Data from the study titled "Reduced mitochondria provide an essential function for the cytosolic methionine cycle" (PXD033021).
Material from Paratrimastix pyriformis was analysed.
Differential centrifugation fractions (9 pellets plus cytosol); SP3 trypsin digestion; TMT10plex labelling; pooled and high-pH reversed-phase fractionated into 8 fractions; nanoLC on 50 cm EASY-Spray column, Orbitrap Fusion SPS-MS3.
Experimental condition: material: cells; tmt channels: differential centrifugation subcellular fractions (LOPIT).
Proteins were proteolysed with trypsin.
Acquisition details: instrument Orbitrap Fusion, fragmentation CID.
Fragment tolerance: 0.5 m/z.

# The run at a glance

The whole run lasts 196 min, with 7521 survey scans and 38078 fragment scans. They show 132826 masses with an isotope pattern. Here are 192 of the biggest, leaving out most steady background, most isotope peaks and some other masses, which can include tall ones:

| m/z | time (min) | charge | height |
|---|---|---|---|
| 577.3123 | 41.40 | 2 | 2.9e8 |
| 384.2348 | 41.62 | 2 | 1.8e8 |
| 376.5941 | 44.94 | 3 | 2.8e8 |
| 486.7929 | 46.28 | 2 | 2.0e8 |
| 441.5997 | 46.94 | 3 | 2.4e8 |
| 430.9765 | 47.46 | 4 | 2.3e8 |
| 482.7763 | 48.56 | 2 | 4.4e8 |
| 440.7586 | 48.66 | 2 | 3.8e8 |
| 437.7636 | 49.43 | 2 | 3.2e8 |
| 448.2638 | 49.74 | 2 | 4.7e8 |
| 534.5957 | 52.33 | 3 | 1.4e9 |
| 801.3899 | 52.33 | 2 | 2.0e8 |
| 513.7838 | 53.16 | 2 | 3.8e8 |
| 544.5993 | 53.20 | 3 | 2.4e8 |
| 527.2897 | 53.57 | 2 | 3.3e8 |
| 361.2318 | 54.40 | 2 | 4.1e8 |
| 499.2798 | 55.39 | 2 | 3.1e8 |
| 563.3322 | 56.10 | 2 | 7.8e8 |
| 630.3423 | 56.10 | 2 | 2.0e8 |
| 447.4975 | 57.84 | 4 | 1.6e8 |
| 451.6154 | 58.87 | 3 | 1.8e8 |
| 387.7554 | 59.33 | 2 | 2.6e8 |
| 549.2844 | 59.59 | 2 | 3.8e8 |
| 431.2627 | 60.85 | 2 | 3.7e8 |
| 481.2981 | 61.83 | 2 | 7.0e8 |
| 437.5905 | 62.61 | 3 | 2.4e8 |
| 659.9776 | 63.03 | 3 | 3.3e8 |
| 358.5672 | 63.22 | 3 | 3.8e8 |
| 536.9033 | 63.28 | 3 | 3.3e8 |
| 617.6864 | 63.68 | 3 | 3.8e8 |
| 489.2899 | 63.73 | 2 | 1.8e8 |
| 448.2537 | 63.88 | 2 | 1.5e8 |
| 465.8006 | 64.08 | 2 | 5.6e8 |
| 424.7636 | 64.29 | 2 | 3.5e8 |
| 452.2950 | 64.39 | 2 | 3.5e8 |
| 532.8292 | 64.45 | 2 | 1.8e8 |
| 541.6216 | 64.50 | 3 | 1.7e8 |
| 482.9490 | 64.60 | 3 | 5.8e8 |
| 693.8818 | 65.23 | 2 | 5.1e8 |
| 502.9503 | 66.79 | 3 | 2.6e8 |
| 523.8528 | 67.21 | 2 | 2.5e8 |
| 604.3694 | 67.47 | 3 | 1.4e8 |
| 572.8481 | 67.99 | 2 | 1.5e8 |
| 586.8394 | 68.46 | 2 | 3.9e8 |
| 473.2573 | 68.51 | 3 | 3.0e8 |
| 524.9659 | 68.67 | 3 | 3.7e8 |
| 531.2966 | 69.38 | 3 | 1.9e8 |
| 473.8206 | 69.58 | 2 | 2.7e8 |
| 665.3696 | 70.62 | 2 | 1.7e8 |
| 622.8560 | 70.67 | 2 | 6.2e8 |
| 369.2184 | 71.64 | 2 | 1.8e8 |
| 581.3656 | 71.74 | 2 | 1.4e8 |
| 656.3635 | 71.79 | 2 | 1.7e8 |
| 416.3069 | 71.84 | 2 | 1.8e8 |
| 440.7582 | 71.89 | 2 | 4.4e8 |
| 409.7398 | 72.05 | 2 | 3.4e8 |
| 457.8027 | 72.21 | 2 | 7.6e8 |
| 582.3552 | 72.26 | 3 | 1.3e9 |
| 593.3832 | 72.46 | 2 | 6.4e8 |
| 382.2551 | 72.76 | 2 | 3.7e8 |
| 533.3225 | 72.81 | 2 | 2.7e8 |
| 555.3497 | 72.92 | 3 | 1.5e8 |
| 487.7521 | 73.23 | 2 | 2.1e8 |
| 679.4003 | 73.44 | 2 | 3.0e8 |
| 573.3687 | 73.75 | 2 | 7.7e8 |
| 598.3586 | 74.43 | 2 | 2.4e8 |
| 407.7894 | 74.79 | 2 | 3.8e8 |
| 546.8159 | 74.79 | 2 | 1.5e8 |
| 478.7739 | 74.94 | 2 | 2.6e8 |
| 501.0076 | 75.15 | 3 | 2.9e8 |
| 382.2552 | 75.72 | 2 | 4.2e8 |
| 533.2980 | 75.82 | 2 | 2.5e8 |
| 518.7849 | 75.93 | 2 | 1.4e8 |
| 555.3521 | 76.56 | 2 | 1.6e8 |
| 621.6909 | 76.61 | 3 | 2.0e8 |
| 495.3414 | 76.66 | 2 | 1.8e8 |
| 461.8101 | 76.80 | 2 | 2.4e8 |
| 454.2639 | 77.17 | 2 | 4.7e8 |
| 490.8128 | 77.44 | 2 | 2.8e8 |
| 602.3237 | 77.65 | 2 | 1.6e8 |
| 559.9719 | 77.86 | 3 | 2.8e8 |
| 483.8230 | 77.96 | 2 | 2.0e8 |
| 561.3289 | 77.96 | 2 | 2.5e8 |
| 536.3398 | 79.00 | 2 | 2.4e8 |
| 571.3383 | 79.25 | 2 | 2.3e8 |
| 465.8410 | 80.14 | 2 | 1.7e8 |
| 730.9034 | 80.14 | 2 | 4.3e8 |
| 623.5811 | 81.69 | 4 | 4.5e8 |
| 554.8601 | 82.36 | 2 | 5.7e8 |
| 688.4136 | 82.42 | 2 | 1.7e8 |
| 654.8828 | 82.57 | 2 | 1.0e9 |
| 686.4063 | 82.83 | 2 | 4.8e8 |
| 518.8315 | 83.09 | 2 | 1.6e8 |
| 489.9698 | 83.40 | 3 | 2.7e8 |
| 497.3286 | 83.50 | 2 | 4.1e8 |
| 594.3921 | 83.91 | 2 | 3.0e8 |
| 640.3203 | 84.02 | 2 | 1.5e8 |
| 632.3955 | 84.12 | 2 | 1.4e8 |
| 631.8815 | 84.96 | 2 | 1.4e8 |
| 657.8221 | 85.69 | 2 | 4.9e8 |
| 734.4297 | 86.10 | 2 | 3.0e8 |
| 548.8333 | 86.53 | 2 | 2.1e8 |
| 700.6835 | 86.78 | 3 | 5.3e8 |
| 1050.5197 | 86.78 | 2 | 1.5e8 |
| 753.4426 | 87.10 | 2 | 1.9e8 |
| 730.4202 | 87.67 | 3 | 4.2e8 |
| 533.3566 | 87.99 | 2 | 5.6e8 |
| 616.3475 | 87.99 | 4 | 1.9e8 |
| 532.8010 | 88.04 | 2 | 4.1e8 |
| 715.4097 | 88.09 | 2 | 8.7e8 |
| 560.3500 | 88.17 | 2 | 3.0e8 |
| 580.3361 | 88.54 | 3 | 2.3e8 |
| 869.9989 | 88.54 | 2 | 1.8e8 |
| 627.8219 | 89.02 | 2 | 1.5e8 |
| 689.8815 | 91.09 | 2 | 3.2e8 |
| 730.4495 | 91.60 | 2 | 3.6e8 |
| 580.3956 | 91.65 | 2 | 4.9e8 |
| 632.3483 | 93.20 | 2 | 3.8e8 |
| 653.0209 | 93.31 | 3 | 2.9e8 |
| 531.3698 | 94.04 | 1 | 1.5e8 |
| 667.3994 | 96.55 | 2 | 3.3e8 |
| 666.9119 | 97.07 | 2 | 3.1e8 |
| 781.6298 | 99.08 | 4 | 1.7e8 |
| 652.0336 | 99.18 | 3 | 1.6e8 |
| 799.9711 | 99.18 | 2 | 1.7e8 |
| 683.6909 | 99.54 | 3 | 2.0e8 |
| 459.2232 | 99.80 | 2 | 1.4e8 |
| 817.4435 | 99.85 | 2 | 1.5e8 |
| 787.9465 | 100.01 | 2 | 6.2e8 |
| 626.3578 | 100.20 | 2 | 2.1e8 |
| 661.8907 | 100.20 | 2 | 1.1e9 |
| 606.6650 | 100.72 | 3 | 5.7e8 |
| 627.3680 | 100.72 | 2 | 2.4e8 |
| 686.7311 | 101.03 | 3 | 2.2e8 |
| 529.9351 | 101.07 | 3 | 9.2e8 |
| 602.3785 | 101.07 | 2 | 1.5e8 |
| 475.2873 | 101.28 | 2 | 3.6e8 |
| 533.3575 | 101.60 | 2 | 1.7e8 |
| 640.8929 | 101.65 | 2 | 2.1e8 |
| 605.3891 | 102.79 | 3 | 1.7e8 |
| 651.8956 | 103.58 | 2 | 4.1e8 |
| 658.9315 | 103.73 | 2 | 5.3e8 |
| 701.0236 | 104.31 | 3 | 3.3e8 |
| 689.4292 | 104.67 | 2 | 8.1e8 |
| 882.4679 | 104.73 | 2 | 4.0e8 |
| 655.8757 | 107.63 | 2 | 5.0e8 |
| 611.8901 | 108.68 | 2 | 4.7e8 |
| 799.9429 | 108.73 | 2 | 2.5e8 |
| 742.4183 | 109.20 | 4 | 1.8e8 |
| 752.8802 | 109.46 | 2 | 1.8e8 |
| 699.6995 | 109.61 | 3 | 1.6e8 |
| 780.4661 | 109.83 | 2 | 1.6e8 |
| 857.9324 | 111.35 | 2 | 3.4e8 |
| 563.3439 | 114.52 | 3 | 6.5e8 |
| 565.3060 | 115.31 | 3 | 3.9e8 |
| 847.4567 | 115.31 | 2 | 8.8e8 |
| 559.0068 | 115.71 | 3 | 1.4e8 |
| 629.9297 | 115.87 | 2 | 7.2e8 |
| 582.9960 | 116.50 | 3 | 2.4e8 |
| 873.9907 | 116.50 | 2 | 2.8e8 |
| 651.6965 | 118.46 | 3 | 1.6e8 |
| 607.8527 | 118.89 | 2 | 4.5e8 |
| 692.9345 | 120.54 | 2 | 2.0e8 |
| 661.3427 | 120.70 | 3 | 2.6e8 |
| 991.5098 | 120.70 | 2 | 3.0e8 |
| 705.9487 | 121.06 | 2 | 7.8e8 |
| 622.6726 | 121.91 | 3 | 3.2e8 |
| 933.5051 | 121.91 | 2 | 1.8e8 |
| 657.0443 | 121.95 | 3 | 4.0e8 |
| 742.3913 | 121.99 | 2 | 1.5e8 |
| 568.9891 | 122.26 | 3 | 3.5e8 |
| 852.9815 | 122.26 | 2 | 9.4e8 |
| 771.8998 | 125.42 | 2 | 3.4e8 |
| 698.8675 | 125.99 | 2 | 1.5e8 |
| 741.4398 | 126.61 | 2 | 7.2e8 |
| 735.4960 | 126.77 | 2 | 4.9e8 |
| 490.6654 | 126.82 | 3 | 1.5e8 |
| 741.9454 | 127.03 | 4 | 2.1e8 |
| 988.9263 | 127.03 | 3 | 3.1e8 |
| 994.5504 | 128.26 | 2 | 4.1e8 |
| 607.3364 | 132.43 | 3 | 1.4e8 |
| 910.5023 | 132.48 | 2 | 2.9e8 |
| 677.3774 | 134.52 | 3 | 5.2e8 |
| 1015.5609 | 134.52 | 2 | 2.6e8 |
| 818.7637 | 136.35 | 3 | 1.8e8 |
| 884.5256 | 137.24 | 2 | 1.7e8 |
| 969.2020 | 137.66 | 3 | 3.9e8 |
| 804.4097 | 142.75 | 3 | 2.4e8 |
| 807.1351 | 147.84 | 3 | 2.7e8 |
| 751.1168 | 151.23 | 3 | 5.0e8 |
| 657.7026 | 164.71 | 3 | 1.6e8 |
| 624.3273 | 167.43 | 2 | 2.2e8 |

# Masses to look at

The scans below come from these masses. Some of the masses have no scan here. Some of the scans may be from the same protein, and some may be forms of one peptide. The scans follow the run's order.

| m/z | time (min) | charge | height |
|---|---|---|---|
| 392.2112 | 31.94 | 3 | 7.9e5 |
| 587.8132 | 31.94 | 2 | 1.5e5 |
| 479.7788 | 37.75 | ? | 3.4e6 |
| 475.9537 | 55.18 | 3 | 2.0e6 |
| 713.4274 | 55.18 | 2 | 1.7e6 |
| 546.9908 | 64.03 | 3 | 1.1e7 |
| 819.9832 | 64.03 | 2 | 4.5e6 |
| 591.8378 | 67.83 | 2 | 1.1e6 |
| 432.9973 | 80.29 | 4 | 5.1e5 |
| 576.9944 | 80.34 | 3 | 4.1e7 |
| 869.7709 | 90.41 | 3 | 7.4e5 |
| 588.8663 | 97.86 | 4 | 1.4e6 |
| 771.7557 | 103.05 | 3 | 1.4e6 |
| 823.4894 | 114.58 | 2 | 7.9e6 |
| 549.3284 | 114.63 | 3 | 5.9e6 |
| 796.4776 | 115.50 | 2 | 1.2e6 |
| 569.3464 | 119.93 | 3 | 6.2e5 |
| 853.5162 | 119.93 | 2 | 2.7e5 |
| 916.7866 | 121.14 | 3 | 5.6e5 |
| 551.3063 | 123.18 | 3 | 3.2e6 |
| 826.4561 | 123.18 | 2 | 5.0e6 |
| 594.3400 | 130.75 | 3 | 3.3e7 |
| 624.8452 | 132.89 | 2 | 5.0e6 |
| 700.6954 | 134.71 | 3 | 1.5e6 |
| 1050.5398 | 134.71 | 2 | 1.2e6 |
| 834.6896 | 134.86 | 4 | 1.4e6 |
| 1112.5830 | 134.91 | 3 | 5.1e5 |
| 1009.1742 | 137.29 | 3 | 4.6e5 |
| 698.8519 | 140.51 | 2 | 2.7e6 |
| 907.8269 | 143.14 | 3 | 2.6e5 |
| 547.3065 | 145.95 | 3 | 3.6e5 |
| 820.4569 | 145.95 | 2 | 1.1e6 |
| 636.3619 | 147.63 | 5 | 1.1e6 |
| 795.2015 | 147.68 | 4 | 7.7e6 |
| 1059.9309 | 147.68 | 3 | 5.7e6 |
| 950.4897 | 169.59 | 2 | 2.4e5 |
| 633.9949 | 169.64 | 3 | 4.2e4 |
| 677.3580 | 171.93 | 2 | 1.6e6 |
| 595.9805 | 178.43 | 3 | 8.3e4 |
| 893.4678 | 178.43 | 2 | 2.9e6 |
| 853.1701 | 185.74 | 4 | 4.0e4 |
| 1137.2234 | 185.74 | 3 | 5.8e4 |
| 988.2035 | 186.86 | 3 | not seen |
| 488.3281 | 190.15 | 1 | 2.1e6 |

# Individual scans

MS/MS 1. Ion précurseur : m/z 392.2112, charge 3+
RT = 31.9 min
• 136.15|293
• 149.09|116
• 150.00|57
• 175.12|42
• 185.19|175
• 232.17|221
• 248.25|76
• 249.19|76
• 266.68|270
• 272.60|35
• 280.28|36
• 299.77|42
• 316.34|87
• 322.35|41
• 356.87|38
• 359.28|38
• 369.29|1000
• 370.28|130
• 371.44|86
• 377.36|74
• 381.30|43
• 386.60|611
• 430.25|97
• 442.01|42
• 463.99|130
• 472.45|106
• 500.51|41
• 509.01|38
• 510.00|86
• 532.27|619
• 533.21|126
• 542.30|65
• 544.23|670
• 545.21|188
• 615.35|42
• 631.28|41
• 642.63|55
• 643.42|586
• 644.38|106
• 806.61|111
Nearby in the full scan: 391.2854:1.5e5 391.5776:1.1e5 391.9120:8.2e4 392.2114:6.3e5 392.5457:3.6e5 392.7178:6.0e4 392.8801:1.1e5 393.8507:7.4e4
Peak identities: 175.12 (y1 +R) | 232.17 (y2 +G) | 369.29 (y3 +H) | 185.19 (y3^2+) | 532.27 (y4 +Y) | 266.68 (y4^2+) | 631.28 (y5 +V) | 316.34 (y5^2+) | 359.28 (b1 +[TMT6plex]-E) | 430.25 (b2 +A) | 544.23 (b3 +N) | 643.42 (b4 +V) | 322.35 (b4^2+) | 472.45 (b6^2+ +YH) | 386.60 (precursor-18^3+) | 136.15 (immonium Y) | 370.28 (y3 M+1) | 533.21 (y4 M+1) | 545.21 (b3 M+1) | 644.38 (b4 M+1)
Top candidate: [TMT6plex]-EANVYHGR
Probability: 99%
Runners-up: none found
From: non-specific serine/threonine protein kinase (PAPYR_11773, A0ABQ8U336)

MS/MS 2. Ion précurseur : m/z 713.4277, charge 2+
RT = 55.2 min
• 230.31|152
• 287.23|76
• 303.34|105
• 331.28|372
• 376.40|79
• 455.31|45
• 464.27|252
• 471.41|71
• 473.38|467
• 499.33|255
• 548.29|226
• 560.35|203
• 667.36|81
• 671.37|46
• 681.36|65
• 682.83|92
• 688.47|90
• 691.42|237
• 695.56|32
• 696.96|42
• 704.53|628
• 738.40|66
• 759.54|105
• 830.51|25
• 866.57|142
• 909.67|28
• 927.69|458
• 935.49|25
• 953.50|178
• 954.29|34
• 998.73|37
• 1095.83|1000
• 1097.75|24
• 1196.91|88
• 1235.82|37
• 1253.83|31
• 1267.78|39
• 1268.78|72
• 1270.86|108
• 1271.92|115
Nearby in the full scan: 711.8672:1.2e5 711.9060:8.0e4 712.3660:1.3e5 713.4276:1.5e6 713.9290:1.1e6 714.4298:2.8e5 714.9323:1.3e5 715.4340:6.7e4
Peak identities: 376.40 (y1 +K[TMT6plex]) | 473.38 (y2 +P) | 560.35 (y3 +S) | 688.47 (y4 +Q) | 759.54 (y5 +A) | 830.51 (y6 +A) | 927.69 (y7 +P) | 464.27 (y7^2+) | 998.73 (y8 +A) | 1095.83 (y9 +P) | 548.29 (y9^2+) | 331.28 (b1 +[TMT6plex]-T) | 499.33 (b3 +PA) | 667.36 (b5 +PA) | 738.40 (b6 +A) | 866.57 (b7 +Q) | 953.50 (b8 +S) | 671.37 (y4-17) | 909.67 (y7-18) | 935.49 (b8-18) | 303.34 (a1) | 471.41 (a3) | 704.53 (precursor-18^2+)
Top candidate: [TMT6plex]-TPAPAAQSPK[TMT6plex]
Probability: 99%
Runners-up: none found
From: Uncharacterized protein (PAPYR_10294, A0ABQ8UDI0)

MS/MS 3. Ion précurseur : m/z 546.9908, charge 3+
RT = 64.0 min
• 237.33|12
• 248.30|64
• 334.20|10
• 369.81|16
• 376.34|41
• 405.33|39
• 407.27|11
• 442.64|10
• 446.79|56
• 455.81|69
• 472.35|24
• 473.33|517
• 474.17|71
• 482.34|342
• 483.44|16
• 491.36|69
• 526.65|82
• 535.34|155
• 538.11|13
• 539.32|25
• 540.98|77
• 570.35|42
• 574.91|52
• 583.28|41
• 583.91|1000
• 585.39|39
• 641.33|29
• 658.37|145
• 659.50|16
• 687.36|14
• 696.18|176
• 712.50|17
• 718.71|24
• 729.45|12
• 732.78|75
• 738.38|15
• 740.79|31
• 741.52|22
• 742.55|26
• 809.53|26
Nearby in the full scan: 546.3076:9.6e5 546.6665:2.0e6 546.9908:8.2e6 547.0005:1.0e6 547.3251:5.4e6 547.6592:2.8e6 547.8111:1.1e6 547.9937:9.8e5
Peak identities: 376.34 (y1 +K[TMT6plex]) | 473.33 (y2 +P) | 658.37 (y4 +NA) | 535.34 (y9^2+) | 570.35 (b4) | 809.53 (b7 +PAA) | 405.33 (b7^2+) | 455.81 (b8^2+ +T) | 491.36 (b9^2+ +A) | 583.91 (b11^2+ +NA) | 446.79 (b8-18^2+) | 482.34 (b9-18^2+) | 539.32 (b10-18^2+) | 574.91 (b11-18^2+) | 526.65 (y9-18^2+ or y9-17^2+) | 474.17 (y2 M+1) | 659.50 (y4 M+1)
Top candidate: [TMT6plex]-TPAAPAATANAPK[TMT6plex]
Probability: 99%
Runners-up: none found
From: Uncharacterized protein (PAPYR_10294, A0ABQ8UDI0)

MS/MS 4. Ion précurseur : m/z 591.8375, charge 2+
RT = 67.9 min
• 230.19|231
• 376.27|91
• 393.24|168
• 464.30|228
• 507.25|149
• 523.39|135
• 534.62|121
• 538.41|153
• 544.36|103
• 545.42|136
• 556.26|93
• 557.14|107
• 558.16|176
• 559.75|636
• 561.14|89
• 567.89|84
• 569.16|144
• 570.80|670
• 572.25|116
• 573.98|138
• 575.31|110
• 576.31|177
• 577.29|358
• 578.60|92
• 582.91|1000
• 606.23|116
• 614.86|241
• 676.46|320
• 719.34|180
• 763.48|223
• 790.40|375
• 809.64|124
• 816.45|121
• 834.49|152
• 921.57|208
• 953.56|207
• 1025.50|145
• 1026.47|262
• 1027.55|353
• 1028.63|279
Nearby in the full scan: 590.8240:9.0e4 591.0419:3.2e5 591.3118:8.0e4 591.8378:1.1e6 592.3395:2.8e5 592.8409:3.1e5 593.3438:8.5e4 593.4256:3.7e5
Peak identities: 507.25 (y5) | 606.23 (y6 +V) | 719.34 (y7 +L) | 790.40 (y8 +A) | 393.24 (b1 +[TMT6plex]-Y) | 464.30 (b2 +A) | 577.29 (b3 +L) | 676.46 (b4 +V) | 763.48 (b5 +S) | 834.49 (b6 +A) | 921.57 (b7 +S) | 816.45 (b6-18) | 582.91 (precursor-18^2+)
Top candidate: [TMT6plex]-YALVSASSR
Probability: 99%
Runners-up: none found
From: arginine--tRNA ligase (PAPYR_3916, A0ABQ8UKX4)

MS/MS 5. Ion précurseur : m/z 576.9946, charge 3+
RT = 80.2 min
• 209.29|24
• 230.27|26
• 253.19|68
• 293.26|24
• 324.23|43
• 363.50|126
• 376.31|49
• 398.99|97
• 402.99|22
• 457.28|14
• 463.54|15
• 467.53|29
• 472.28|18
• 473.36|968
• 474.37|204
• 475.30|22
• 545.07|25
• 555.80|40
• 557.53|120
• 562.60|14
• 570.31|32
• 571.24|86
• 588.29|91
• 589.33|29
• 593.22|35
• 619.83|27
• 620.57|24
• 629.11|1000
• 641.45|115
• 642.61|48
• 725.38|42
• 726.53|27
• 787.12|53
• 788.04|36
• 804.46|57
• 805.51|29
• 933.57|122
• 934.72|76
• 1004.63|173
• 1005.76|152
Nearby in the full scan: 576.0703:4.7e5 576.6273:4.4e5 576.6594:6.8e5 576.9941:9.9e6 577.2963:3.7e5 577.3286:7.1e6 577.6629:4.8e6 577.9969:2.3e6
Peak identities: 376.31 (y1 +K[TMT6plex]) | 473.36 (y2 +P) | 588.29 (y3 +D) | 725.38 (y4 +H) | 398.99 (y5^2+ +A) | 545.07 (y7^2+ +YE) | 457.28 (b2 +[TMT6plex]-LN) | 641.45 (b4 +LA) | 804.46 (b5 +Y) | 402.99 (b5^2+) | 933.57 (b6 +E) | 467.53 (b6^2+) | 1004.63 (b7 +A) | 629.11 (b9^2+ +HD) | 619.83 (b9-18^2+) | 363.50 (y4^2+ or y7^3+) | 474.37 (y2 M+1) | 589.33 (y3 M+1) | 642.61 (b4 M+1) | 805.51 (b5 M+1) | 934.72 (b6 M+1)
Top candidate: [TMT6plex]-LNLAYEAHDPK[TMT6plex]
Probability: 99%
Runners-up: none found
From: arginine--tRNA ligase (PAPYR_3916, A0ABQ8UKX4)

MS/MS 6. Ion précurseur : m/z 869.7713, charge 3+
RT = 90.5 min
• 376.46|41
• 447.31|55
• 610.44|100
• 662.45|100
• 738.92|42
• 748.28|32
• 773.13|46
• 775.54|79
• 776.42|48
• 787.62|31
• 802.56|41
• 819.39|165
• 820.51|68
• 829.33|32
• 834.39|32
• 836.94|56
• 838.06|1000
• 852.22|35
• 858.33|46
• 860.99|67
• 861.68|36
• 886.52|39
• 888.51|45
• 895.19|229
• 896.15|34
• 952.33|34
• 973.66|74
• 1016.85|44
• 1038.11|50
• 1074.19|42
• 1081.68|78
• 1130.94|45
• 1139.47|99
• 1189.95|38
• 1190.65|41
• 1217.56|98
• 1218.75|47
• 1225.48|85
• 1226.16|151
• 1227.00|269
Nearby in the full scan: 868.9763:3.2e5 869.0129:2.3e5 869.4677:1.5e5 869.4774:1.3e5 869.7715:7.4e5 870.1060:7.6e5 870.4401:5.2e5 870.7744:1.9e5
Peak identities: 376.46 (y1 +K[TMT6plex]) | 447.31 (y2 +A) | 819.39 (y5 +NEE) | 610.44 (y8^2+ +RED) | 738.92 (y10^2+ +QE) | 973.66 (y14^2+) | 1038.11 (y15^2+ +E) | 1139.47 (y17^2+ +MA) | 662.45 (b4) | 775.54 (b5 +I) | 888.51 (b6 +L) | 773.13 (b11^2+) | 895.19 (b13^2+ +ED) | 776.42 (b5 M+1) | 820.51 (y5 M+1)
Top candidate: [TMT6plex]-TMAEILNEQEREDNEEAK[TMT6plex]
Probability: 99%
Runners-up: none found
From: NSFL1 cofactor p47 (PAPYR_1054, A0ABQ8UTG2)

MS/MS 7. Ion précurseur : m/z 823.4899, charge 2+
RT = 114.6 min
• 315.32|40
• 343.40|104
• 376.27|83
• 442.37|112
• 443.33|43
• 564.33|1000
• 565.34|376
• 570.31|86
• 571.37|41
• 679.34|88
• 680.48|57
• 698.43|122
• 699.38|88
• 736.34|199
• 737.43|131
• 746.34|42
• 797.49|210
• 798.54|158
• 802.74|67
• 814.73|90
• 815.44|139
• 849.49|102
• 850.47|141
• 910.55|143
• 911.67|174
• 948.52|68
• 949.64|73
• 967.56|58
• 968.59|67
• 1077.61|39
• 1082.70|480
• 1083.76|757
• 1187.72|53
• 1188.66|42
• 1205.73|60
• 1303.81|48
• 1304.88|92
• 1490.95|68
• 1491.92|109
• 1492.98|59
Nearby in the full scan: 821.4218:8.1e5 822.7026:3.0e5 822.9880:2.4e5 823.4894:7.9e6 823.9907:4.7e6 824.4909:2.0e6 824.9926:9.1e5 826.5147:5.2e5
Peak identities: 376.27 (y1 +K[TMT6plex]) | 564.33 (y3 +GM) | 679.34 (y4 +N[Deamidated]) | 736.34 (y5 +G) | 849.49 (y6 +L) | 948.52 (y7 +V) | 1303.81 (y10 +VQQ) | 343.40 (b1 +[TMT6plex]-L) | 442.37 (b2 +V) | 570.31 (b3 +Q) | 698.43 (b4 +Q) | 797.49 (b5 +V) | 910.55 (b6 +L) | 967.56 (b7 +G) | 1082.70 (b8 +N[Deamidated]) | 1187.72 (y9-17) | 949.64 (b7-18) | 315.32 (a1) | 814.73 (precursor-18^2+) | 815.44 (precursor-17^2+) | 443.33 (b2 M+1) | 565.34 (y3 M+1) | 571.37 (b3 M+1) | 1188.66 (y9-17 M+1)
Top candidate: [TMT6plex]-LVQQVLGN[Deamidated]GMK[TMT6plex]
Probability: 99%
Runners-up: none found
From: arginine--tRNA ligase (PAPYR_3916, A0ABQ8UKX4)

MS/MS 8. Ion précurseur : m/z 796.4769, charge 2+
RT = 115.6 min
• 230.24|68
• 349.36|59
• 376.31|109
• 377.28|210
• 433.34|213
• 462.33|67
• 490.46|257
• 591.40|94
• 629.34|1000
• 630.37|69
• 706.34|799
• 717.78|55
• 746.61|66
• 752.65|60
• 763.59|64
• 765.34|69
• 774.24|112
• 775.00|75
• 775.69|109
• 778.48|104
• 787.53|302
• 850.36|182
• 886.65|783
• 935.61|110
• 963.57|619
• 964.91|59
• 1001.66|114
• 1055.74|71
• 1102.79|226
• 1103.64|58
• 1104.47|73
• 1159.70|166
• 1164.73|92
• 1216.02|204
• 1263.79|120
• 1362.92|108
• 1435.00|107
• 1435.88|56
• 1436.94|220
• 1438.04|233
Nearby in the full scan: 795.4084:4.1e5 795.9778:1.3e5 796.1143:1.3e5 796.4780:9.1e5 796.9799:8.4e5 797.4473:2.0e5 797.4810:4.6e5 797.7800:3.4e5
Peak identities: 376.31 (y1 +K[TMT6plex]) | 433.34 (y2 +G) | 629.34 (y4 +PV) | 886.65 (y7 +SGL) | 1001.66 (y8 +D) | 1102.79 (y9 +T) | 377.28 (b1 +[TMT6plex]-F) | 490.46 (b2 +I) | 591.40 (b3 +T) | 706.34 (b4 +D) | 850.36 (b6 +SG) | 963.57 (b7 +L) | 1159.70 (b9 +PV) | 349.36 (a1) | 462.33 (a2) | 935.61 (a7) | 787.53 (precursor-18^2+) | 630.37 (y4 M+1) | 1103.64 (y9 M+1)
Top candidate: [TMT6plex]-FITDSGLPVGK[TMT6plex]
Probability: 99%
Runners-up: none found
From: arginine--tRNA ligase (PAPYR_3916, A0ABQ8UKX4)

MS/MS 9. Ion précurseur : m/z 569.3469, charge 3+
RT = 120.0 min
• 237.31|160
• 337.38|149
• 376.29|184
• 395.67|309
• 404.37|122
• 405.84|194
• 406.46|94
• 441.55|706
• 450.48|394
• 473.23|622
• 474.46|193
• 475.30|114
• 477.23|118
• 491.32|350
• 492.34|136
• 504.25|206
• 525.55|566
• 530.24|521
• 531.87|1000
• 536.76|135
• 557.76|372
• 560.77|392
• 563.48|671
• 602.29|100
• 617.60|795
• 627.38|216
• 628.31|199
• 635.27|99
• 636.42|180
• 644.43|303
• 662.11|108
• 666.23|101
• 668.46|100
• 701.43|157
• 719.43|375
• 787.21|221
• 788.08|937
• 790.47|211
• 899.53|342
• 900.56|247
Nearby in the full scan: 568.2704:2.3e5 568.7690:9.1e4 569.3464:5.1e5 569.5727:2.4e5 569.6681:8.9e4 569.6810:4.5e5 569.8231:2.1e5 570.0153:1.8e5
Peak identities: 376.29 (y1 +K[TMT6plex]) | 473.23 (y2 +P) | 237.31 (y2^2+) | 530.24 (y3 +G) | 644.43 (y4 +N) | 404.37 (y5^2+ +Y) | 899.53 (b7) | 450.48 (b7^2+) | 531.87 (b8^2+ +Y) | 617.60 (b10^2+ +NG) | 666.23 (b11^2+ +P) | 627.38 (y4-17) | 405.84 (b6-18^2+) | 563.48 (precursor-18^3+) | 900.56 (b7 M+1)
Top candidate: [TMT6plex]-ILATLSAYNGPK[TMT6plex]
Probability: 98%
Runners-up: none found
From: Cilia- and flagella-associated protein 251 (PAPYR_10150, A0ABQ8U6I6)

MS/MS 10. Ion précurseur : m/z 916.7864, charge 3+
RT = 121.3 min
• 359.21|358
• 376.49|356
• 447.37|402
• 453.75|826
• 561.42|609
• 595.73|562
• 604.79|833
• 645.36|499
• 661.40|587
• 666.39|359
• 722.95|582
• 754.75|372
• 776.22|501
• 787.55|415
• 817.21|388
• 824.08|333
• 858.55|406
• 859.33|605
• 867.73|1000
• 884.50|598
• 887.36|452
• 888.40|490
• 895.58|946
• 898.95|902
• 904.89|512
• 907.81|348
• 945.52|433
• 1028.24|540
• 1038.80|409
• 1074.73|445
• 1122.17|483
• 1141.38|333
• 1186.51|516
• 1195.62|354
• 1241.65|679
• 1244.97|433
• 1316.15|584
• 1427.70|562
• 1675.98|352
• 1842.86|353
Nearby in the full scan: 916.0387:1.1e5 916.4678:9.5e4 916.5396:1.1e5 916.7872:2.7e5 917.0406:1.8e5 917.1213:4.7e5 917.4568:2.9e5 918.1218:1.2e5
Peak identities: 359.21 (y3 +PSR) | 666.39 (y5 +C[Carbamidomethyl]F) | 1241.65 (y9) | 1427.70 (y10 +W) | 1842.86 (y14) | 1186.51 (y17^2+ +K[TMT6plex]GD) | 453.75 (b4^2+) | 561.42 (b6^2+ +SQ) | 604.79 (b7^2+ +S) | 661.40 (b8^2+ +I) | 754.75 (b9^2+ +W) | 1122.17 (b14^2+) | 1195.62 (b15^2+ +F)
Top candidate: [TMT6plex]-FK[TMT6plex]GDSQSIWTC[Carbamidomethyl]QWC[Carbamidomethyl]FPSR
Probability: 99%
Runners-up: none found
From: Uncharacterized protein (PAPYR_10294, A0ABQ8UDI0)

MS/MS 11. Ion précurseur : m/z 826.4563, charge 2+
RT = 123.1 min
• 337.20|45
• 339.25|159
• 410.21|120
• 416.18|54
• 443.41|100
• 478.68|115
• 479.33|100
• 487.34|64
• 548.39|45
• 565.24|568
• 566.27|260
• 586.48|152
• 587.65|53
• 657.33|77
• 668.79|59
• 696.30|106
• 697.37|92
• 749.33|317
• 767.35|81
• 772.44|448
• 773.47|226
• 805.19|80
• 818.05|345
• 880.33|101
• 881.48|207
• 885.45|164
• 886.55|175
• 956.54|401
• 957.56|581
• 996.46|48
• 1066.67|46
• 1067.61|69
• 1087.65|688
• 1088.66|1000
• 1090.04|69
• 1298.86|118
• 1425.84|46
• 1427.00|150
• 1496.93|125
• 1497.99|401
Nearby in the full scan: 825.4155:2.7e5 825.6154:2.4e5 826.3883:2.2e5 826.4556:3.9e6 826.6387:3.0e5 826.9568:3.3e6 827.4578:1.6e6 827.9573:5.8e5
Peak identities: 565.24 (y5) | 696.30 (y6 +M) | 767.35 (y7 +A) | 880.33 (y8 +L) | 1066.67 (y10 +AD) | 668.79 (y13^2+ +VAV) | 416.18 (b2 +[TMT6plex]-SV) | 487.34 (b3 +A) | 586.48 (b4 +V) | 657.33 (b5 +A) | 772.44 (b6 +D) | 885.45 (b7 +L) | 956.54 (b8 +A) | 1087.65 (b9 +M) | 1425.84 (b12 +PLQ) | 1496.93 (b13 +A) | 337.20 (y3-18) | 548.39 (y5-17) | 566.27 (y5 M+1) | 587.65 (b4 M+1) | 773.47 (b6 M+1)
Top candidate: [TMT6plex]-SVAVADLAMPLQAH
Probability: 99%
Runners-up: none found
From: arginine--tRNA ligase (PAPYR_3916, A0ABQ8UKX4)

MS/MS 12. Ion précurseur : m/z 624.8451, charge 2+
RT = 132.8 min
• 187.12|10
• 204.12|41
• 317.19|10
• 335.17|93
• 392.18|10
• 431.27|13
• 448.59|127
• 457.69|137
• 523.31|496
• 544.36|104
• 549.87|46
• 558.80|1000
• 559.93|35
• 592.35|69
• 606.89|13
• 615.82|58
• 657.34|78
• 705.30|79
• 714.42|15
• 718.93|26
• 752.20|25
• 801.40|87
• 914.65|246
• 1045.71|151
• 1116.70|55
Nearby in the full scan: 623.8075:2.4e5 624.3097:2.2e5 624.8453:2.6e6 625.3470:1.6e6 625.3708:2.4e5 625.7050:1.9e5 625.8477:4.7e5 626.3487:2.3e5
Peak identities: 204.12 (y2 +AN) | 335.17 (y3 +M) | 448.59 (y4 +I) | 592.35 (y6 +GS) | 705.30 (y7 +L) | 544.36 (b3 +[TMT6plex]-NSI) | 657.34 (b4 +L) | 714.42 (b5 +G) | 801.40 (b6 +S) | 914.65 (b7 +I) | 1045.71 (b8 +M) | 1116.70 (b9 +A) | 187.12 (y2-17) | 317.19 (y3-18) | 615.82 (precursor-18^2+)
Top candidate: [TMT6plex]-NSILGSIMAN
Probability: 99%
Runners-up: none found
From: arginine--tRNA ligase (PAPYR_3916, A0ABQ8UKX4)

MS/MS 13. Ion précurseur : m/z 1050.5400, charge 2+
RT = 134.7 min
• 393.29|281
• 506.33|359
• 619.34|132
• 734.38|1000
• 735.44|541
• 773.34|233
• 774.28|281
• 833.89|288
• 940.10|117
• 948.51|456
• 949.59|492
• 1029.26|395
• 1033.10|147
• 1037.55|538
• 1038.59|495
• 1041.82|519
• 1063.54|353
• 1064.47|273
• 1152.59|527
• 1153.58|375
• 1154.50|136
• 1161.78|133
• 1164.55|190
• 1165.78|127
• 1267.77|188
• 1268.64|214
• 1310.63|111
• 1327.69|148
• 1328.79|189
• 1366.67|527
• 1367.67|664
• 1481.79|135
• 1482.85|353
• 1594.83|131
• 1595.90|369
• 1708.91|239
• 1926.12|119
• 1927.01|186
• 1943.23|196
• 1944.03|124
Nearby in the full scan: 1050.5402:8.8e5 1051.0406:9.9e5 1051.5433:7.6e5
Peak identities: 773.34 (y7) | 1037.55 (y9 +TY) | 1152.59 (y10 +D) | 1267.77 (y11 +D) | 1366.67 (y12 +V) | 1481.79 (y13 +D) | 1594.83 (y14 +L) | 393.29 (b1 +[TMT6plex]-Y) | 506.33 (b2 +L) | 619.34 (b3 +L) | 734.38 (b4 +D) | 948.51 (b6 +VD) | 1063.54 (b7 +D) | 1164.55 (b8 +T) | 1327.69 (b9 +Y) | 1926.12 (b15) | 1310.63 (b9-17) | 1041.82 (precursor-18^2+) | 735.44 (b4 M+1) | 1064.47 (b7 M+1) | 1153.58 (y10 M+1)
Top candidate: [TMT6plex]-YLLDVDDTYPLATTDR
Probability: 99%
Runners-up: none found
From: Transmembrane protein (PAPYR_6318, A0ABQ8UFK2)

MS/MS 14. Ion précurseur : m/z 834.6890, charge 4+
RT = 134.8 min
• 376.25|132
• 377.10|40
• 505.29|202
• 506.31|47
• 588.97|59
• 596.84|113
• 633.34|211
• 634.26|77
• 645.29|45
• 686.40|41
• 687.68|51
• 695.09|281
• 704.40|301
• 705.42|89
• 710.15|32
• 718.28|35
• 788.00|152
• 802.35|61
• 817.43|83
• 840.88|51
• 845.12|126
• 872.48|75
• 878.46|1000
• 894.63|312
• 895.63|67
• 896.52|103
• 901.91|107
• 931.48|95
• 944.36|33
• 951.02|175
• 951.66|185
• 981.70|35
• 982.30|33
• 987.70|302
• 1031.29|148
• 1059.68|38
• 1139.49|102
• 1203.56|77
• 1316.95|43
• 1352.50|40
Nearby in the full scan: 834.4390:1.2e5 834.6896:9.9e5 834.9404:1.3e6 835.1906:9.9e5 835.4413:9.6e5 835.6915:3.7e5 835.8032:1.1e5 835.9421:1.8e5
Peak identities: 376.25 (y1 +K[TMT6plex]) | 505.29 (y2 +E) | 633.34 (y3 +Q) | 704.40 (y4 +A) | 817.43 (y5 +L) | 931.48 (y6 +N) | 1059.68 (y7 +Q) | 718.28 (y10^2+ +C[Carbamidomethyl]SE) | 588.97 (b6^2+) | 645.29 (b7^2+ +L) | 695.09 (b8^2+ +V) | 788.00 (b9^2+ +W) | 845.12 (b10^2+ +N) | 894.63 (b11^2+ +V) | 951.02 (b12^2+ +I) | 1031.29 (b13^2+ +C[Carbamidomethyl]) | 1139.49 (b15^2+ +SE) | 1203.56 (b16^2+ +Q) | 686.40 (y4-18) | 872.48 (y13-18^2+) | 377.10 (y1 M+1) | 506.31 (y2 M+1) | 634.26 (y3 M+1) | 705.42 (y4 M+1)
Top candidate: [TMT6plex]-K[TMT6plex]C[Carbamidomethyl]DQADLVWNVIC[Carbamidomethyl]SEQNLAQEK[TMT6plex]
Probability: 99%
Runners-up: none found
From: arginine--tRNA ligase (PAPYR_3916, A0ABQ8UKX4)

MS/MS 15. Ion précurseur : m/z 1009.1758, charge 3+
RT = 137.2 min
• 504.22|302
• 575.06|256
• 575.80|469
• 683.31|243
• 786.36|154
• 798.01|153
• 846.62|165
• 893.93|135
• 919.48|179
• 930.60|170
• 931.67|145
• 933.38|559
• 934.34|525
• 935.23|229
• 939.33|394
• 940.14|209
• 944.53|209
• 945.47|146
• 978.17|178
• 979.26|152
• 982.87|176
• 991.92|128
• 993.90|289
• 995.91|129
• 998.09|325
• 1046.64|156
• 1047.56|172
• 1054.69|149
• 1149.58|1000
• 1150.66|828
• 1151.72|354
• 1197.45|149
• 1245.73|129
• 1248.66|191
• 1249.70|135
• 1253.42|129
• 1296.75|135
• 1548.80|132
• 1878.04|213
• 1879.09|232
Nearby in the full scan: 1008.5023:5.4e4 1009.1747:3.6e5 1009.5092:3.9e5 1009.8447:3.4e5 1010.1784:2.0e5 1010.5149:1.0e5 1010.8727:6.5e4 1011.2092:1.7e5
Peak identities: 504.22 (y4) | 1149.58 (y9) | 1248.66 (y10 +V) | 1548.80 (y13 +NGE) | 998.09 (y17^2+) | 786.36 (b5) | 933.38 (b6 +M[Oxidation]) | 939.33 (b15^2+) | 1150.66 (y9 M+1) | 1249.70 (y10 M+1)
Top candidate: [TMT6plex]-LQTLTM[Oxidation]PGNYLNGEVPQC[Carbamidomethyl]FITNNR
Probability: 90%
Runners-up: none found
From: Leucine rich repeat domain protein (PAPYR_1055, A0ABQ8V017)

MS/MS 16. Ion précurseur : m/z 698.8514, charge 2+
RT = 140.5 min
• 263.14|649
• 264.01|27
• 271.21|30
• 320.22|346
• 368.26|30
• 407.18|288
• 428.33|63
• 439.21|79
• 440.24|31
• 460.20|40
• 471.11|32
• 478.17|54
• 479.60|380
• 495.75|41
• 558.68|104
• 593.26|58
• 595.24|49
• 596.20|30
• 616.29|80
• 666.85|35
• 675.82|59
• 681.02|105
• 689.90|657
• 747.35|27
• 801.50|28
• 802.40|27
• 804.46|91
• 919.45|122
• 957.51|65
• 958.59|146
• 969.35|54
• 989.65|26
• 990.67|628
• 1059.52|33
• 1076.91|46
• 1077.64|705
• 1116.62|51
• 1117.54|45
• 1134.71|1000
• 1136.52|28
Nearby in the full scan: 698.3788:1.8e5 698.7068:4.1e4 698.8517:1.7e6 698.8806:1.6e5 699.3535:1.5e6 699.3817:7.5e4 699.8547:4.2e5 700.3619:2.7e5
Peak identities: 263.14 (y2 +PF) | 320.22 (y3 +G) | 407.18 (y4 +S) | 478.17 (y5 +A) | 593.26 (y6 +D) | 969.35 (y9 +DFN) | 428.33 (b2 +[TMT6plex]-VV) | 804.46 (b5 +DFN) | 919.45 (b6 +D) | 990.67 (b7 +A) | 1077.64 (b8 +S) | 1134.71 (b9 +G) | 460.20 (y5-18) | 1059.52 (b8-18) | 1116.62 (b9-18) | 689.90 (precursor-18^2+)
Top candidate: [TMT6plex]-VVDFNDASGPF
Probability: 99%
Runners-up: none found
From: arginine--tRNA ligase (PAPYR_3916, A0ABQ8UKX4)

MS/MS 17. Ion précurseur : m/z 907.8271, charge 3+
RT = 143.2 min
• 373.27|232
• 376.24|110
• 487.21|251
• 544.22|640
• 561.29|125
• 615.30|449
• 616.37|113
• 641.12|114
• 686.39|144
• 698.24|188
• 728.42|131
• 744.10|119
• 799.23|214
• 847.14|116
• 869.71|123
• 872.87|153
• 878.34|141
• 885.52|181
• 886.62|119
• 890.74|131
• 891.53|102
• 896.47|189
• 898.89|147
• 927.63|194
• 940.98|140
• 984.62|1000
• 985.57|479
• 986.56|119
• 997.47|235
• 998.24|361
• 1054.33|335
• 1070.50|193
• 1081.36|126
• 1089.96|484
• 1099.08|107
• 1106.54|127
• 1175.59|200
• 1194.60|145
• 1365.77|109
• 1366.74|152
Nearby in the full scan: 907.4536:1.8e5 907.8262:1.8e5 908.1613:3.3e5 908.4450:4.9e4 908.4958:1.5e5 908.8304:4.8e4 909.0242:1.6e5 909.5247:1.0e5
Peak identities: 373.27 (y3 +PTR) | 487.21 (y4 +N) | 544.22 (y5 +G) | 615.30 (y6 +A) | 728.42 (y7 +L) | 927.63 (y9 +QA) | 869.71 (y17^2+) | 686.39 (b4) | 885.52 (b6 +QA) | 984.62 (b7 +V) | 997.47 (b17^2+) | 1054.33 (b18^2+ +L) | 1089.96 (b19^2+ +A) | 1175.59 (b21^2+ +GN) | 1194.60 (y12-18) | 616.37 (y6 M+1) | 886.62 (b6 M+1) | 985.57 (b7 M+1)
Top candidate: [TMT6plex]-ETLLQAVPVEEADGIQALAGNPTR
Probability: 90%
Runners-up: none found
From: RBR-type E3 ubiquitin transferase (PAPYR_752, A0ABQ8UY85)

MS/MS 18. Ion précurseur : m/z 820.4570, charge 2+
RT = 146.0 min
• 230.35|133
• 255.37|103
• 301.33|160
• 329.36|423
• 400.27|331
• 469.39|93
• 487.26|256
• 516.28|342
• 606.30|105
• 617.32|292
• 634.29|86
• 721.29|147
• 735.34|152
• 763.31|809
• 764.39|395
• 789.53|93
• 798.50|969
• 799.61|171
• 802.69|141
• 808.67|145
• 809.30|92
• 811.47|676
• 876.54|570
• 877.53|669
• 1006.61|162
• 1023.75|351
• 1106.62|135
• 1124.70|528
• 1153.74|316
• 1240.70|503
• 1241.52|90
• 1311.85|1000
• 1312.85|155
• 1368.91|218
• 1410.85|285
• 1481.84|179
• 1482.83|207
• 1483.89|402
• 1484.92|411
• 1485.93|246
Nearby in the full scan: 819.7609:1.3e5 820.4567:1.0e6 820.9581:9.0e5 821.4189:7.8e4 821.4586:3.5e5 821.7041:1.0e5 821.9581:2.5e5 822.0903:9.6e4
Peak identities: 516.28 (y4) | 617.32 (y5 +T) | 877.53 (y7 +LF) | 1006.61 (y8 +E) | 1153.74 (y9 +F) | 1240.70 (y10 +S) | 1311.85 (y11 +A) | 329.36 (b1 +[TMT6plex]-V) | 400.27 (b2 +A) | 487.26 (b3 +S) | 634.29 (b4 +F) | 763.31 (b5 +E) | 876.54 (b6 +L) | 1023.75 (b7 +F) | 1124.70 (b8 +T) | 1368.91 (b10 +PF) | 469.39 (b3-18) | 1106.62 (b8-18) | 301.33 (a1) | 606.30 (a4) | 735.34 (a5) | 811.47 (precursor-18^2+) | 1241.52 (y10 M+1) | 1312.85 (y11 M+1)
Top candidate: [TMT6plex]-VASFELFTPFPR
Probability: 99%
Runners-up: none found
From: NSFL1 cofactor p47 (PAPYR_1054, A0ABQ8UTG2)

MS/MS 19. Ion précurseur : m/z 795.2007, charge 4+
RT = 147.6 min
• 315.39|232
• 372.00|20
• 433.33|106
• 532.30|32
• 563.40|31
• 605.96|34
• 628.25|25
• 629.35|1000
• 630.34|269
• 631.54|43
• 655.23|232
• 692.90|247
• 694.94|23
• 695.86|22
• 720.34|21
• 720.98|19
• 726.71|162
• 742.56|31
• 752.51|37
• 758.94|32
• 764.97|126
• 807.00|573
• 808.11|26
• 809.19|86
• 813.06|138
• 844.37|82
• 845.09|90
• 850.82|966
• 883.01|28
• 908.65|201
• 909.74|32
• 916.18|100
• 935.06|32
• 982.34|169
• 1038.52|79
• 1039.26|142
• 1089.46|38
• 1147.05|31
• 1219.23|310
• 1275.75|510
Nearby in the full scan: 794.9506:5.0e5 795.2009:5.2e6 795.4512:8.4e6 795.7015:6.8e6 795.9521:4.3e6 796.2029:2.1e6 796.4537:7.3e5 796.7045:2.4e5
Peak identities: 433.33 (y2 +GK[TMT6plex]) | 532.30 (y3 +V) | 629.35 (y4 +P) | 315.39 (y4^2+) | 742.56 (y5 +L) | 372.00 (y5^2+) | 752.51 (b10^2+) | 809.19 (b11^2+ +L) | 844.37 (b12^2+ +A) | 908.65 (b13^2+ +Q) | 982.34 (b14^2+ +F) | 630.34 (y4 M+1)
Top candidate: [TMT6plex]-EGK[TMT6plex]PEGGYLNLAQFITDSGLPVGK[TMT6plex]
Probability: 99%
Runners-up: none found
From: arginine--tRNA ligase (PAPYR_3916, A0ABQ8UKX4)

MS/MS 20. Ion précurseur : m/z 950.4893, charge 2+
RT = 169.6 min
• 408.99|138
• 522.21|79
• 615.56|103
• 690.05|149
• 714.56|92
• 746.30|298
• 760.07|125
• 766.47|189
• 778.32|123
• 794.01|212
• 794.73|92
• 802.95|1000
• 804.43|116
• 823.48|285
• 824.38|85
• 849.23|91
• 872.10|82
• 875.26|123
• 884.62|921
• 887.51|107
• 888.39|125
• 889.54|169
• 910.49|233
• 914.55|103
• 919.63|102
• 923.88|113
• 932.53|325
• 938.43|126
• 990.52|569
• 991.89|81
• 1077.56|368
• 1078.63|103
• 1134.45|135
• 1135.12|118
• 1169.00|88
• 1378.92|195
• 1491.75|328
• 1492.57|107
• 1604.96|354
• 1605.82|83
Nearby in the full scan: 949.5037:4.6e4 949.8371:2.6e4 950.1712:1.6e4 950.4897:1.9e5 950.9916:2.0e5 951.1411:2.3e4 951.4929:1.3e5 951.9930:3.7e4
Compared with scan 16, the neutral mass is about 503.28 Da heavier. Recurring here: that scan's b5, b6, b7, b8 and b9. Shifted by that mass: that scan's y2 to 766.47 (y6 here), y3 to 823.48 (y7 here), y4 to 910.49 (y8 here).
Peak identities: 522.21 (y4) | 766.47 (y6 +PF) | 823.48 (y7 +G) | 910.49 (y8 +S) | 804.43 (b5) | 919.63 (b6 +D) | 990.52 (b7 +A) | 1077.56 (b8 +S) | 1134.45 (b9 +G) | 1491.75 (b12 +PFL) | 1604.96 (b13 +L) | 824.38 (y7 M+1) | 1078.63 (b8 M+1) | 1492.57 (b12 M+1) | 1605.82 (b13 M+1)
Top candidate: [TMT6plex]-VVDFNDASGPFLLYN
Probability: 99%
Runners-up: none found
From: arginine--tRNA ligase (PAPYR_3916, A0ABQ8UKX4)

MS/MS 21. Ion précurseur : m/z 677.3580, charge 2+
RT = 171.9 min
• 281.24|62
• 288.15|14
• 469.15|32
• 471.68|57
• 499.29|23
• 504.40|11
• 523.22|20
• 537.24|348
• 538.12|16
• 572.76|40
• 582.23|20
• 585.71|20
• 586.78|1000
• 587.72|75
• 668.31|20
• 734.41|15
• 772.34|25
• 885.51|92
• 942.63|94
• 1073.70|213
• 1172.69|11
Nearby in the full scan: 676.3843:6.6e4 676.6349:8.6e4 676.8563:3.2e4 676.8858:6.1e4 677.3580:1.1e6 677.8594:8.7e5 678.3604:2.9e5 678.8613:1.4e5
Peak identities: 281.24 (y2 +VY) | 469.15 (y4 +GM) | 586.78 (b3 +[TMT6plex]-IDQ) | 772.34 (b4 +W) | 885.51 (b5 +I) | 942.63 (b6 +G) | 1073.70 (b7 +M) | 1172.69 (b8 +V) | 668.31 (precursor-18^2+) | 587.72 (b3 M+1)
Top candidate: [TMT6plex]-IDQWIGMVY
Probability: 99%
Runners-up: none found
From: arginine--tRNA ligase (PAPYR_3916, A0ABQ8UKX4)

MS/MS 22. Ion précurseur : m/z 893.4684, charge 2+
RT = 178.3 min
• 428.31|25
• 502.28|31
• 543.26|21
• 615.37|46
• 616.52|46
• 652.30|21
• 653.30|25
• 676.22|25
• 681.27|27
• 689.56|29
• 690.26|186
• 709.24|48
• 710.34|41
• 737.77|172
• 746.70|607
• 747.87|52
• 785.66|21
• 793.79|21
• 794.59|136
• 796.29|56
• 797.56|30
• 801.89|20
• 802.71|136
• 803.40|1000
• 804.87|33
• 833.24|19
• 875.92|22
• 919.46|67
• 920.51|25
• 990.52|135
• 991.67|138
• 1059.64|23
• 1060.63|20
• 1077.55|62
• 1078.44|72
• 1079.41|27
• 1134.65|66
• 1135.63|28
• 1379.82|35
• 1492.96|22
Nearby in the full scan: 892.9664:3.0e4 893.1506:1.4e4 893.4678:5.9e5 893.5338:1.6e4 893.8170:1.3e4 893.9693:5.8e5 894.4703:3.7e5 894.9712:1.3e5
Against scan 20, the neutral mass is about 114.04 Da lighter. Recurring here: scan 20's b6, b7, b8 and b9. Moved by the same mass: that scan's b5 to 690.26 (b4 here), y6 to 652.30 (y5 here), y7 to 709.24 (y6 here), y8 to 796.29 (y7 here).
Peak identities: 652.30 (y5) | 709.24 (y6 +G) | 796.29 (y7 +S) | 428.31 (b2 +[TMT6plex]-VV) | 543.26 (b3 +D) | 690.26 (b4 +F) | 919.46 (b6 +ND) | 990.52 (b7 +A) | 1077.55 (b8 +S) | 1134.65 (b9 +G) | 1078.44 (y10-18) | 1059.64 (b8-18) | 920.51 (b6 M+1) | 1135.63 (b9 M+1)
Top candidate: [TMT6plex]-VVDFNDASGPFLLY
Probability: 99%
Runners-up: none found
From: arginine--tRNA ligase (PAPYR_3916, A0ABQ8UKX4)

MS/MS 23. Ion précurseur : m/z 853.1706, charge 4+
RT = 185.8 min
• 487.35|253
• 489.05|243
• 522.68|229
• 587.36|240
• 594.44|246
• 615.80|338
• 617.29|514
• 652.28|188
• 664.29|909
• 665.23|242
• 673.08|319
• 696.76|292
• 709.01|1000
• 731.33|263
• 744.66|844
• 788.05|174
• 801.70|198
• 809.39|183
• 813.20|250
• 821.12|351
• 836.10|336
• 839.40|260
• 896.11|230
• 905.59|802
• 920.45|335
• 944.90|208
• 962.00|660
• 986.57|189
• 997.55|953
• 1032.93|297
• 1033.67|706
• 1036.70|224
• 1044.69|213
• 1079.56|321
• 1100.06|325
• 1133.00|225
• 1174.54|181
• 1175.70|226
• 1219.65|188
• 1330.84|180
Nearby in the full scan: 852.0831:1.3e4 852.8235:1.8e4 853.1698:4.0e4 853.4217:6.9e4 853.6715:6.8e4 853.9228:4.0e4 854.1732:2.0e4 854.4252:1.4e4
Peak identities: 617.29 (y5) | 731.33 (y6 +N) | 652.28 (y11^2+) | 905.59 (y15^2+) | 962.00 (y16^2+ +L) | 997.55 (y17^2+ +A) | 1032.93 (y18^2+ +A) | 1044.69 (b7) | 587.36 (b8^2+ +E) | 709.01 (b11^2+ +TAA) | 1174.54 (y21-18^2+) | 487.35 (b2 or b6^2+)
Top candidate: [TMT6plex]-EQEMLLAETAAALDEDFSEDQLNSLLER
Probability: 90%
Runners-up: none found
From: Uncharacterized protein (PAPYR_5404, A0ABQ8UKC6)

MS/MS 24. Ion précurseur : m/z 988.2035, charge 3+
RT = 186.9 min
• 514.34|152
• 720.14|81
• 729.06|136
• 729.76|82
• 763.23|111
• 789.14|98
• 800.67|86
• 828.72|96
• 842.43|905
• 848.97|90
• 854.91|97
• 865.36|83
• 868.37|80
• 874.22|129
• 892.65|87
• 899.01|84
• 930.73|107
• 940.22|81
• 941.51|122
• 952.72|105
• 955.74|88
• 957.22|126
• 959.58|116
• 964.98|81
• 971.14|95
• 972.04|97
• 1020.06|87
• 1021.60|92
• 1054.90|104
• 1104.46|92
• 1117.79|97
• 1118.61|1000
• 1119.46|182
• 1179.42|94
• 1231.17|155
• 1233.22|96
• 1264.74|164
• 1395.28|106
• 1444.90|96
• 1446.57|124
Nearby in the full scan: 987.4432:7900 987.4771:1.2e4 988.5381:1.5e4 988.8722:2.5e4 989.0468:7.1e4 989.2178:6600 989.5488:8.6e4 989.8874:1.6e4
Peak identities: none made
Top candidate: unknown

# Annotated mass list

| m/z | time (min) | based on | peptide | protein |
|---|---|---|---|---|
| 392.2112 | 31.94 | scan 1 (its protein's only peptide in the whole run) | [TMT6plex]-EANVYHGR | non-specific serine/threonine protein kinase (A0ABQ8U336) (rests on one peptide) |
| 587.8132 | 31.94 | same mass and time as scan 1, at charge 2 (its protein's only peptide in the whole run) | [TMT6plex]-EANVYHGR | non-specific serine/threonine protein kinase (A0ABQ8U336) (rests on one peptide) |
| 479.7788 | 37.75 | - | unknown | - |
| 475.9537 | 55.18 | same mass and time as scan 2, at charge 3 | [TMT6plex]-TPAPAAQSPK[TMT6plex] | Uncharacterized protein (A0ABQ8UDI0) |
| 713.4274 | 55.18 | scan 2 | [TMT6plex]-TPAPAAQSPK[TMT6plex] | Uncharacterized protein (A0ABQ8UDI0) |
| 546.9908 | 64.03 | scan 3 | [TMT6plex]-TPAAPAATANAPK[TMT6plex] | Uncharacterized protein (A0ABQ8UDI0) |
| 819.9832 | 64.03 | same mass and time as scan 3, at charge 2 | [TMT6plex]-TPAAPAATANAPK[TMT6plex] | Uncharacterized protein (A0ABQ8UDI0) |
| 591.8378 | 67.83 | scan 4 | [TMT6plex]-YALVSASSR | arginine--tRNA ligase (A0ABQ8UKX4) |
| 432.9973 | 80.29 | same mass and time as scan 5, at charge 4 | [TMT6plex]-LNLAYEAHDPK[TMT6plex] | arginine--tRNA ligase (A0ABQ8UKX4) |
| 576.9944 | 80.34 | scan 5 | [TMT6plex]-LNLAYEAHDPK[TMT6plex] | arginine--tRNA ligase (A0ABQ8UKX4) |
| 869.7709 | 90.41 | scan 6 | [TMT6plex]-TMAEILNEQEREDNEEAK[TMT6plex] | NSFL1 cofactor p47 (A0ABQ8UTG2) |
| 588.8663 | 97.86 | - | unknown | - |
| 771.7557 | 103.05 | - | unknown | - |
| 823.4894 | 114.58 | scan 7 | [TMT6plex]-LVQQVLGN[Deamidated]GMK[TMT6plex] | arginine--tRNA ligase (A0ABQ8UKX4) |
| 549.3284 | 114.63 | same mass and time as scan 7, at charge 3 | [TMT6plex]-LVQQVLGN[Deamidated]GMK[TMT6plex] | arginine--tRNA ligase (A0ABQ8UKX4) |
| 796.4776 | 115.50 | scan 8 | [TMT6plex]-FITDSGLPVGK[TMT6plex] | arginine--tRNA ligase (A0ABQ8UKX4) |
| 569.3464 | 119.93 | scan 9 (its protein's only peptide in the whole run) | [TMT6plex]-ILATLSAYNGPK[TMT6plex] | Cilia- and flagella-associated protein 251 (A0ABQ8U6I6) (rests on one peptide) |
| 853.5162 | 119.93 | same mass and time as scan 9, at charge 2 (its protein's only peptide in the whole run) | [TMT6plex]-ILATLSAYNGPK[TMT6plex] | Cilia- and flagella-associated protein 251 (A0ABQ8U6I6) (rests on one peptide) |
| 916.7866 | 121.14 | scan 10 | [TMT6plex]-FK[TMT6plex]GDSQSIWTC[Carbamidomethyl]QWC[Carbamidomethyl]FPSR | Uncharacterized protein (A0ABQ8UDI0) |
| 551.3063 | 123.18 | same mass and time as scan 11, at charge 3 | [TMT6plex]-SVAVADLAMPLQAH | arginine--tRNA ligase (A0ABQ8UKX4) |
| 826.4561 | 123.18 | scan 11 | [TMT6plex]-SVAVADLAMPLQAH | arginine--tRNA ligase (A0ABQ8UKX4) |
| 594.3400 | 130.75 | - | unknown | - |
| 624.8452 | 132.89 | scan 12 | [TMT6plex]-NSILGSIMAN | arginine--tRNA ligase (A0ABQ8UKX4) |
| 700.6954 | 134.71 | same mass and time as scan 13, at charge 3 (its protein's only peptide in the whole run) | [TMT6plex]-YLLDVDDTYPLATTDR | Transmembrane protein (A0ABQ8UFK2) (rests on one peptide) |
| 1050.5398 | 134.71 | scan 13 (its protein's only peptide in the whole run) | [TMT6plex]-YLLDVDDTYPLATTDR | Transmembrane protein (A0ABQ8UFK2) (rests on one peptide) |
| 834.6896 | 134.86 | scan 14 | [TMT6plex]-K[TMT6plex]C[Carbamidomethyl]DQADLVWNVIC[Carbamidomethyl]SEQNLAQEK[TMT6plex] | arginine--tRNA ligase (A0ABQ8UKX4) |
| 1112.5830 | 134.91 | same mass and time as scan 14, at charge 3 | [TMT6plex]-K[TMT6plex]C[Carbamidomethyl]DQADLVWNVIC[Carbamidomethyl]SEQNLAQEK[TMT6plex] | arginine--tRNA ligase (A0ABQ8UKX4) |
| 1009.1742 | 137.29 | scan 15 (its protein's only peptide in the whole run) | [TMT6plex]-LQTLTM[Oxidation]PGNYLNGEVPQC[Carbamidomethyl]FITNNR | Leucine rich repeat domain protein (A0ABQ8V017) (rests on one peptide) |
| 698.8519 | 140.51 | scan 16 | [TMT6plex]-VVDFNDASGPF | arginine--tRNA ligase (A0ABQ8UKX4) |
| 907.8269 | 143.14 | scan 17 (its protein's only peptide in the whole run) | [TMT6plex]-ETLLQAVPVEEADGIQALAGNPTR | RBR-type E3 ubiquitin transferase (A0ABQ8UY85) (rests on one peptide) |
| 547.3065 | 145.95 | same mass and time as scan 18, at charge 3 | [TMT6plex]-VASFELFTPFPR | NSFL1 cofactor p47 (A0ABQ8UTG2) |
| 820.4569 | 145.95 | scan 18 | [TMT6plex]-VASFELFTPFPR | NSFL1 cofactor p47 (A0ABQ8UTG2) |
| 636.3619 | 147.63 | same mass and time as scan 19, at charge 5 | [TMT6plex]-EGK[TMT6plex]PEGGYLNLAQFITDSGLPVGK[TMT6plex] | arginine--tRNA ligase (A0ABQ8UKX4) |
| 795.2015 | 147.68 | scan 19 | [TMT6plex]-EGK[TMT6plex]PEGGYLNLAQFITDSGLPVGK[TMT6plex] | arginine--tRNA ligase (A0ABQ8UKX4) |
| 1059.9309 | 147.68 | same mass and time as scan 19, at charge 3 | [TMT6plex]-EGK[TMT6plex]PEGGYLNLAQFITDSGLPVGK[TMT6plex] | arginine--tRNA ligase (A0ABQ8UKX4) |
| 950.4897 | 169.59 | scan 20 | [TMT6plex]-VVDFNDASGPFLLYN | arginine--tRNA ligase (A0ABQ8UKX4) |
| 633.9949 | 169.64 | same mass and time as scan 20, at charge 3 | [TMT6plex]-VVDFNDASGPFLLYN | arginine--tRNA ligase (A0ABQ8UKX4) |
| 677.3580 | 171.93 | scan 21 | [TMT6plex]-IDQWIGMVY | arginine--tRNA ligase (A0ABQ8UKX4) |
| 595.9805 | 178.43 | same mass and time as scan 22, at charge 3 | [TMT6plex]-VVDFNDASGPFLLY | arginine--tRNA ligase (A0ABQ8UKX4) |
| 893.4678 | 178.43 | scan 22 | [TMT6plex]-VVDFNDASGPFLLY | arginine--tRNA ligase (A0ABQ8UKX4) |
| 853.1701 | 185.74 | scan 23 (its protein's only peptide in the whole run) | [TMT6plex]-EQEMLLAETAAALDEDFSEDQLNSLLER | Uncharacterized protein (A0ABQ8UKC6) (rests on one peptide) |
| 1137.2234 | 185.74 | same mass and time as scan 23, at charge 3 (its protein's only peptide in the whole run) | [TMT6plex]-EQEMLLAETAAALDEDFSEDQLNSLLER | Uncharacterized protein (A0ABQ8UKC6) (rests on one peptide) |
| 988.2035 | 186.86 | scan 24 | unknown | - |
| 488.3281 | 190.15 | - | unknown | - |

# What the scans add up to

- Scans 2, 3 and 10: 3 peptides of Uncharacterized protein (PAPYR_10294, A0ABQ8UDI0). These scans cover residues 12-29, 178-190 and 315-324 of its 367 residues.
- Scans 4, 5, 7, 8, 11, 12, 14, 16, 19, 20, 21 and 22: 12 peptides of arginine--tRNA ligase (PAPYR_3916, A0ABQ8UKX4). These scans cover residues 37-50, 146-155, 197-205, 291-301, 365-388, 420-441, 559-567, 577-591 and 709-719 of its 729 residues.
- Scans 6 and 18: 2 peptides of NSFL1 cofactor p47 (PAPYR_1054, A0ABQ8UTG2). These scans cover residues 103-120 and 385-396 of its 424 residues.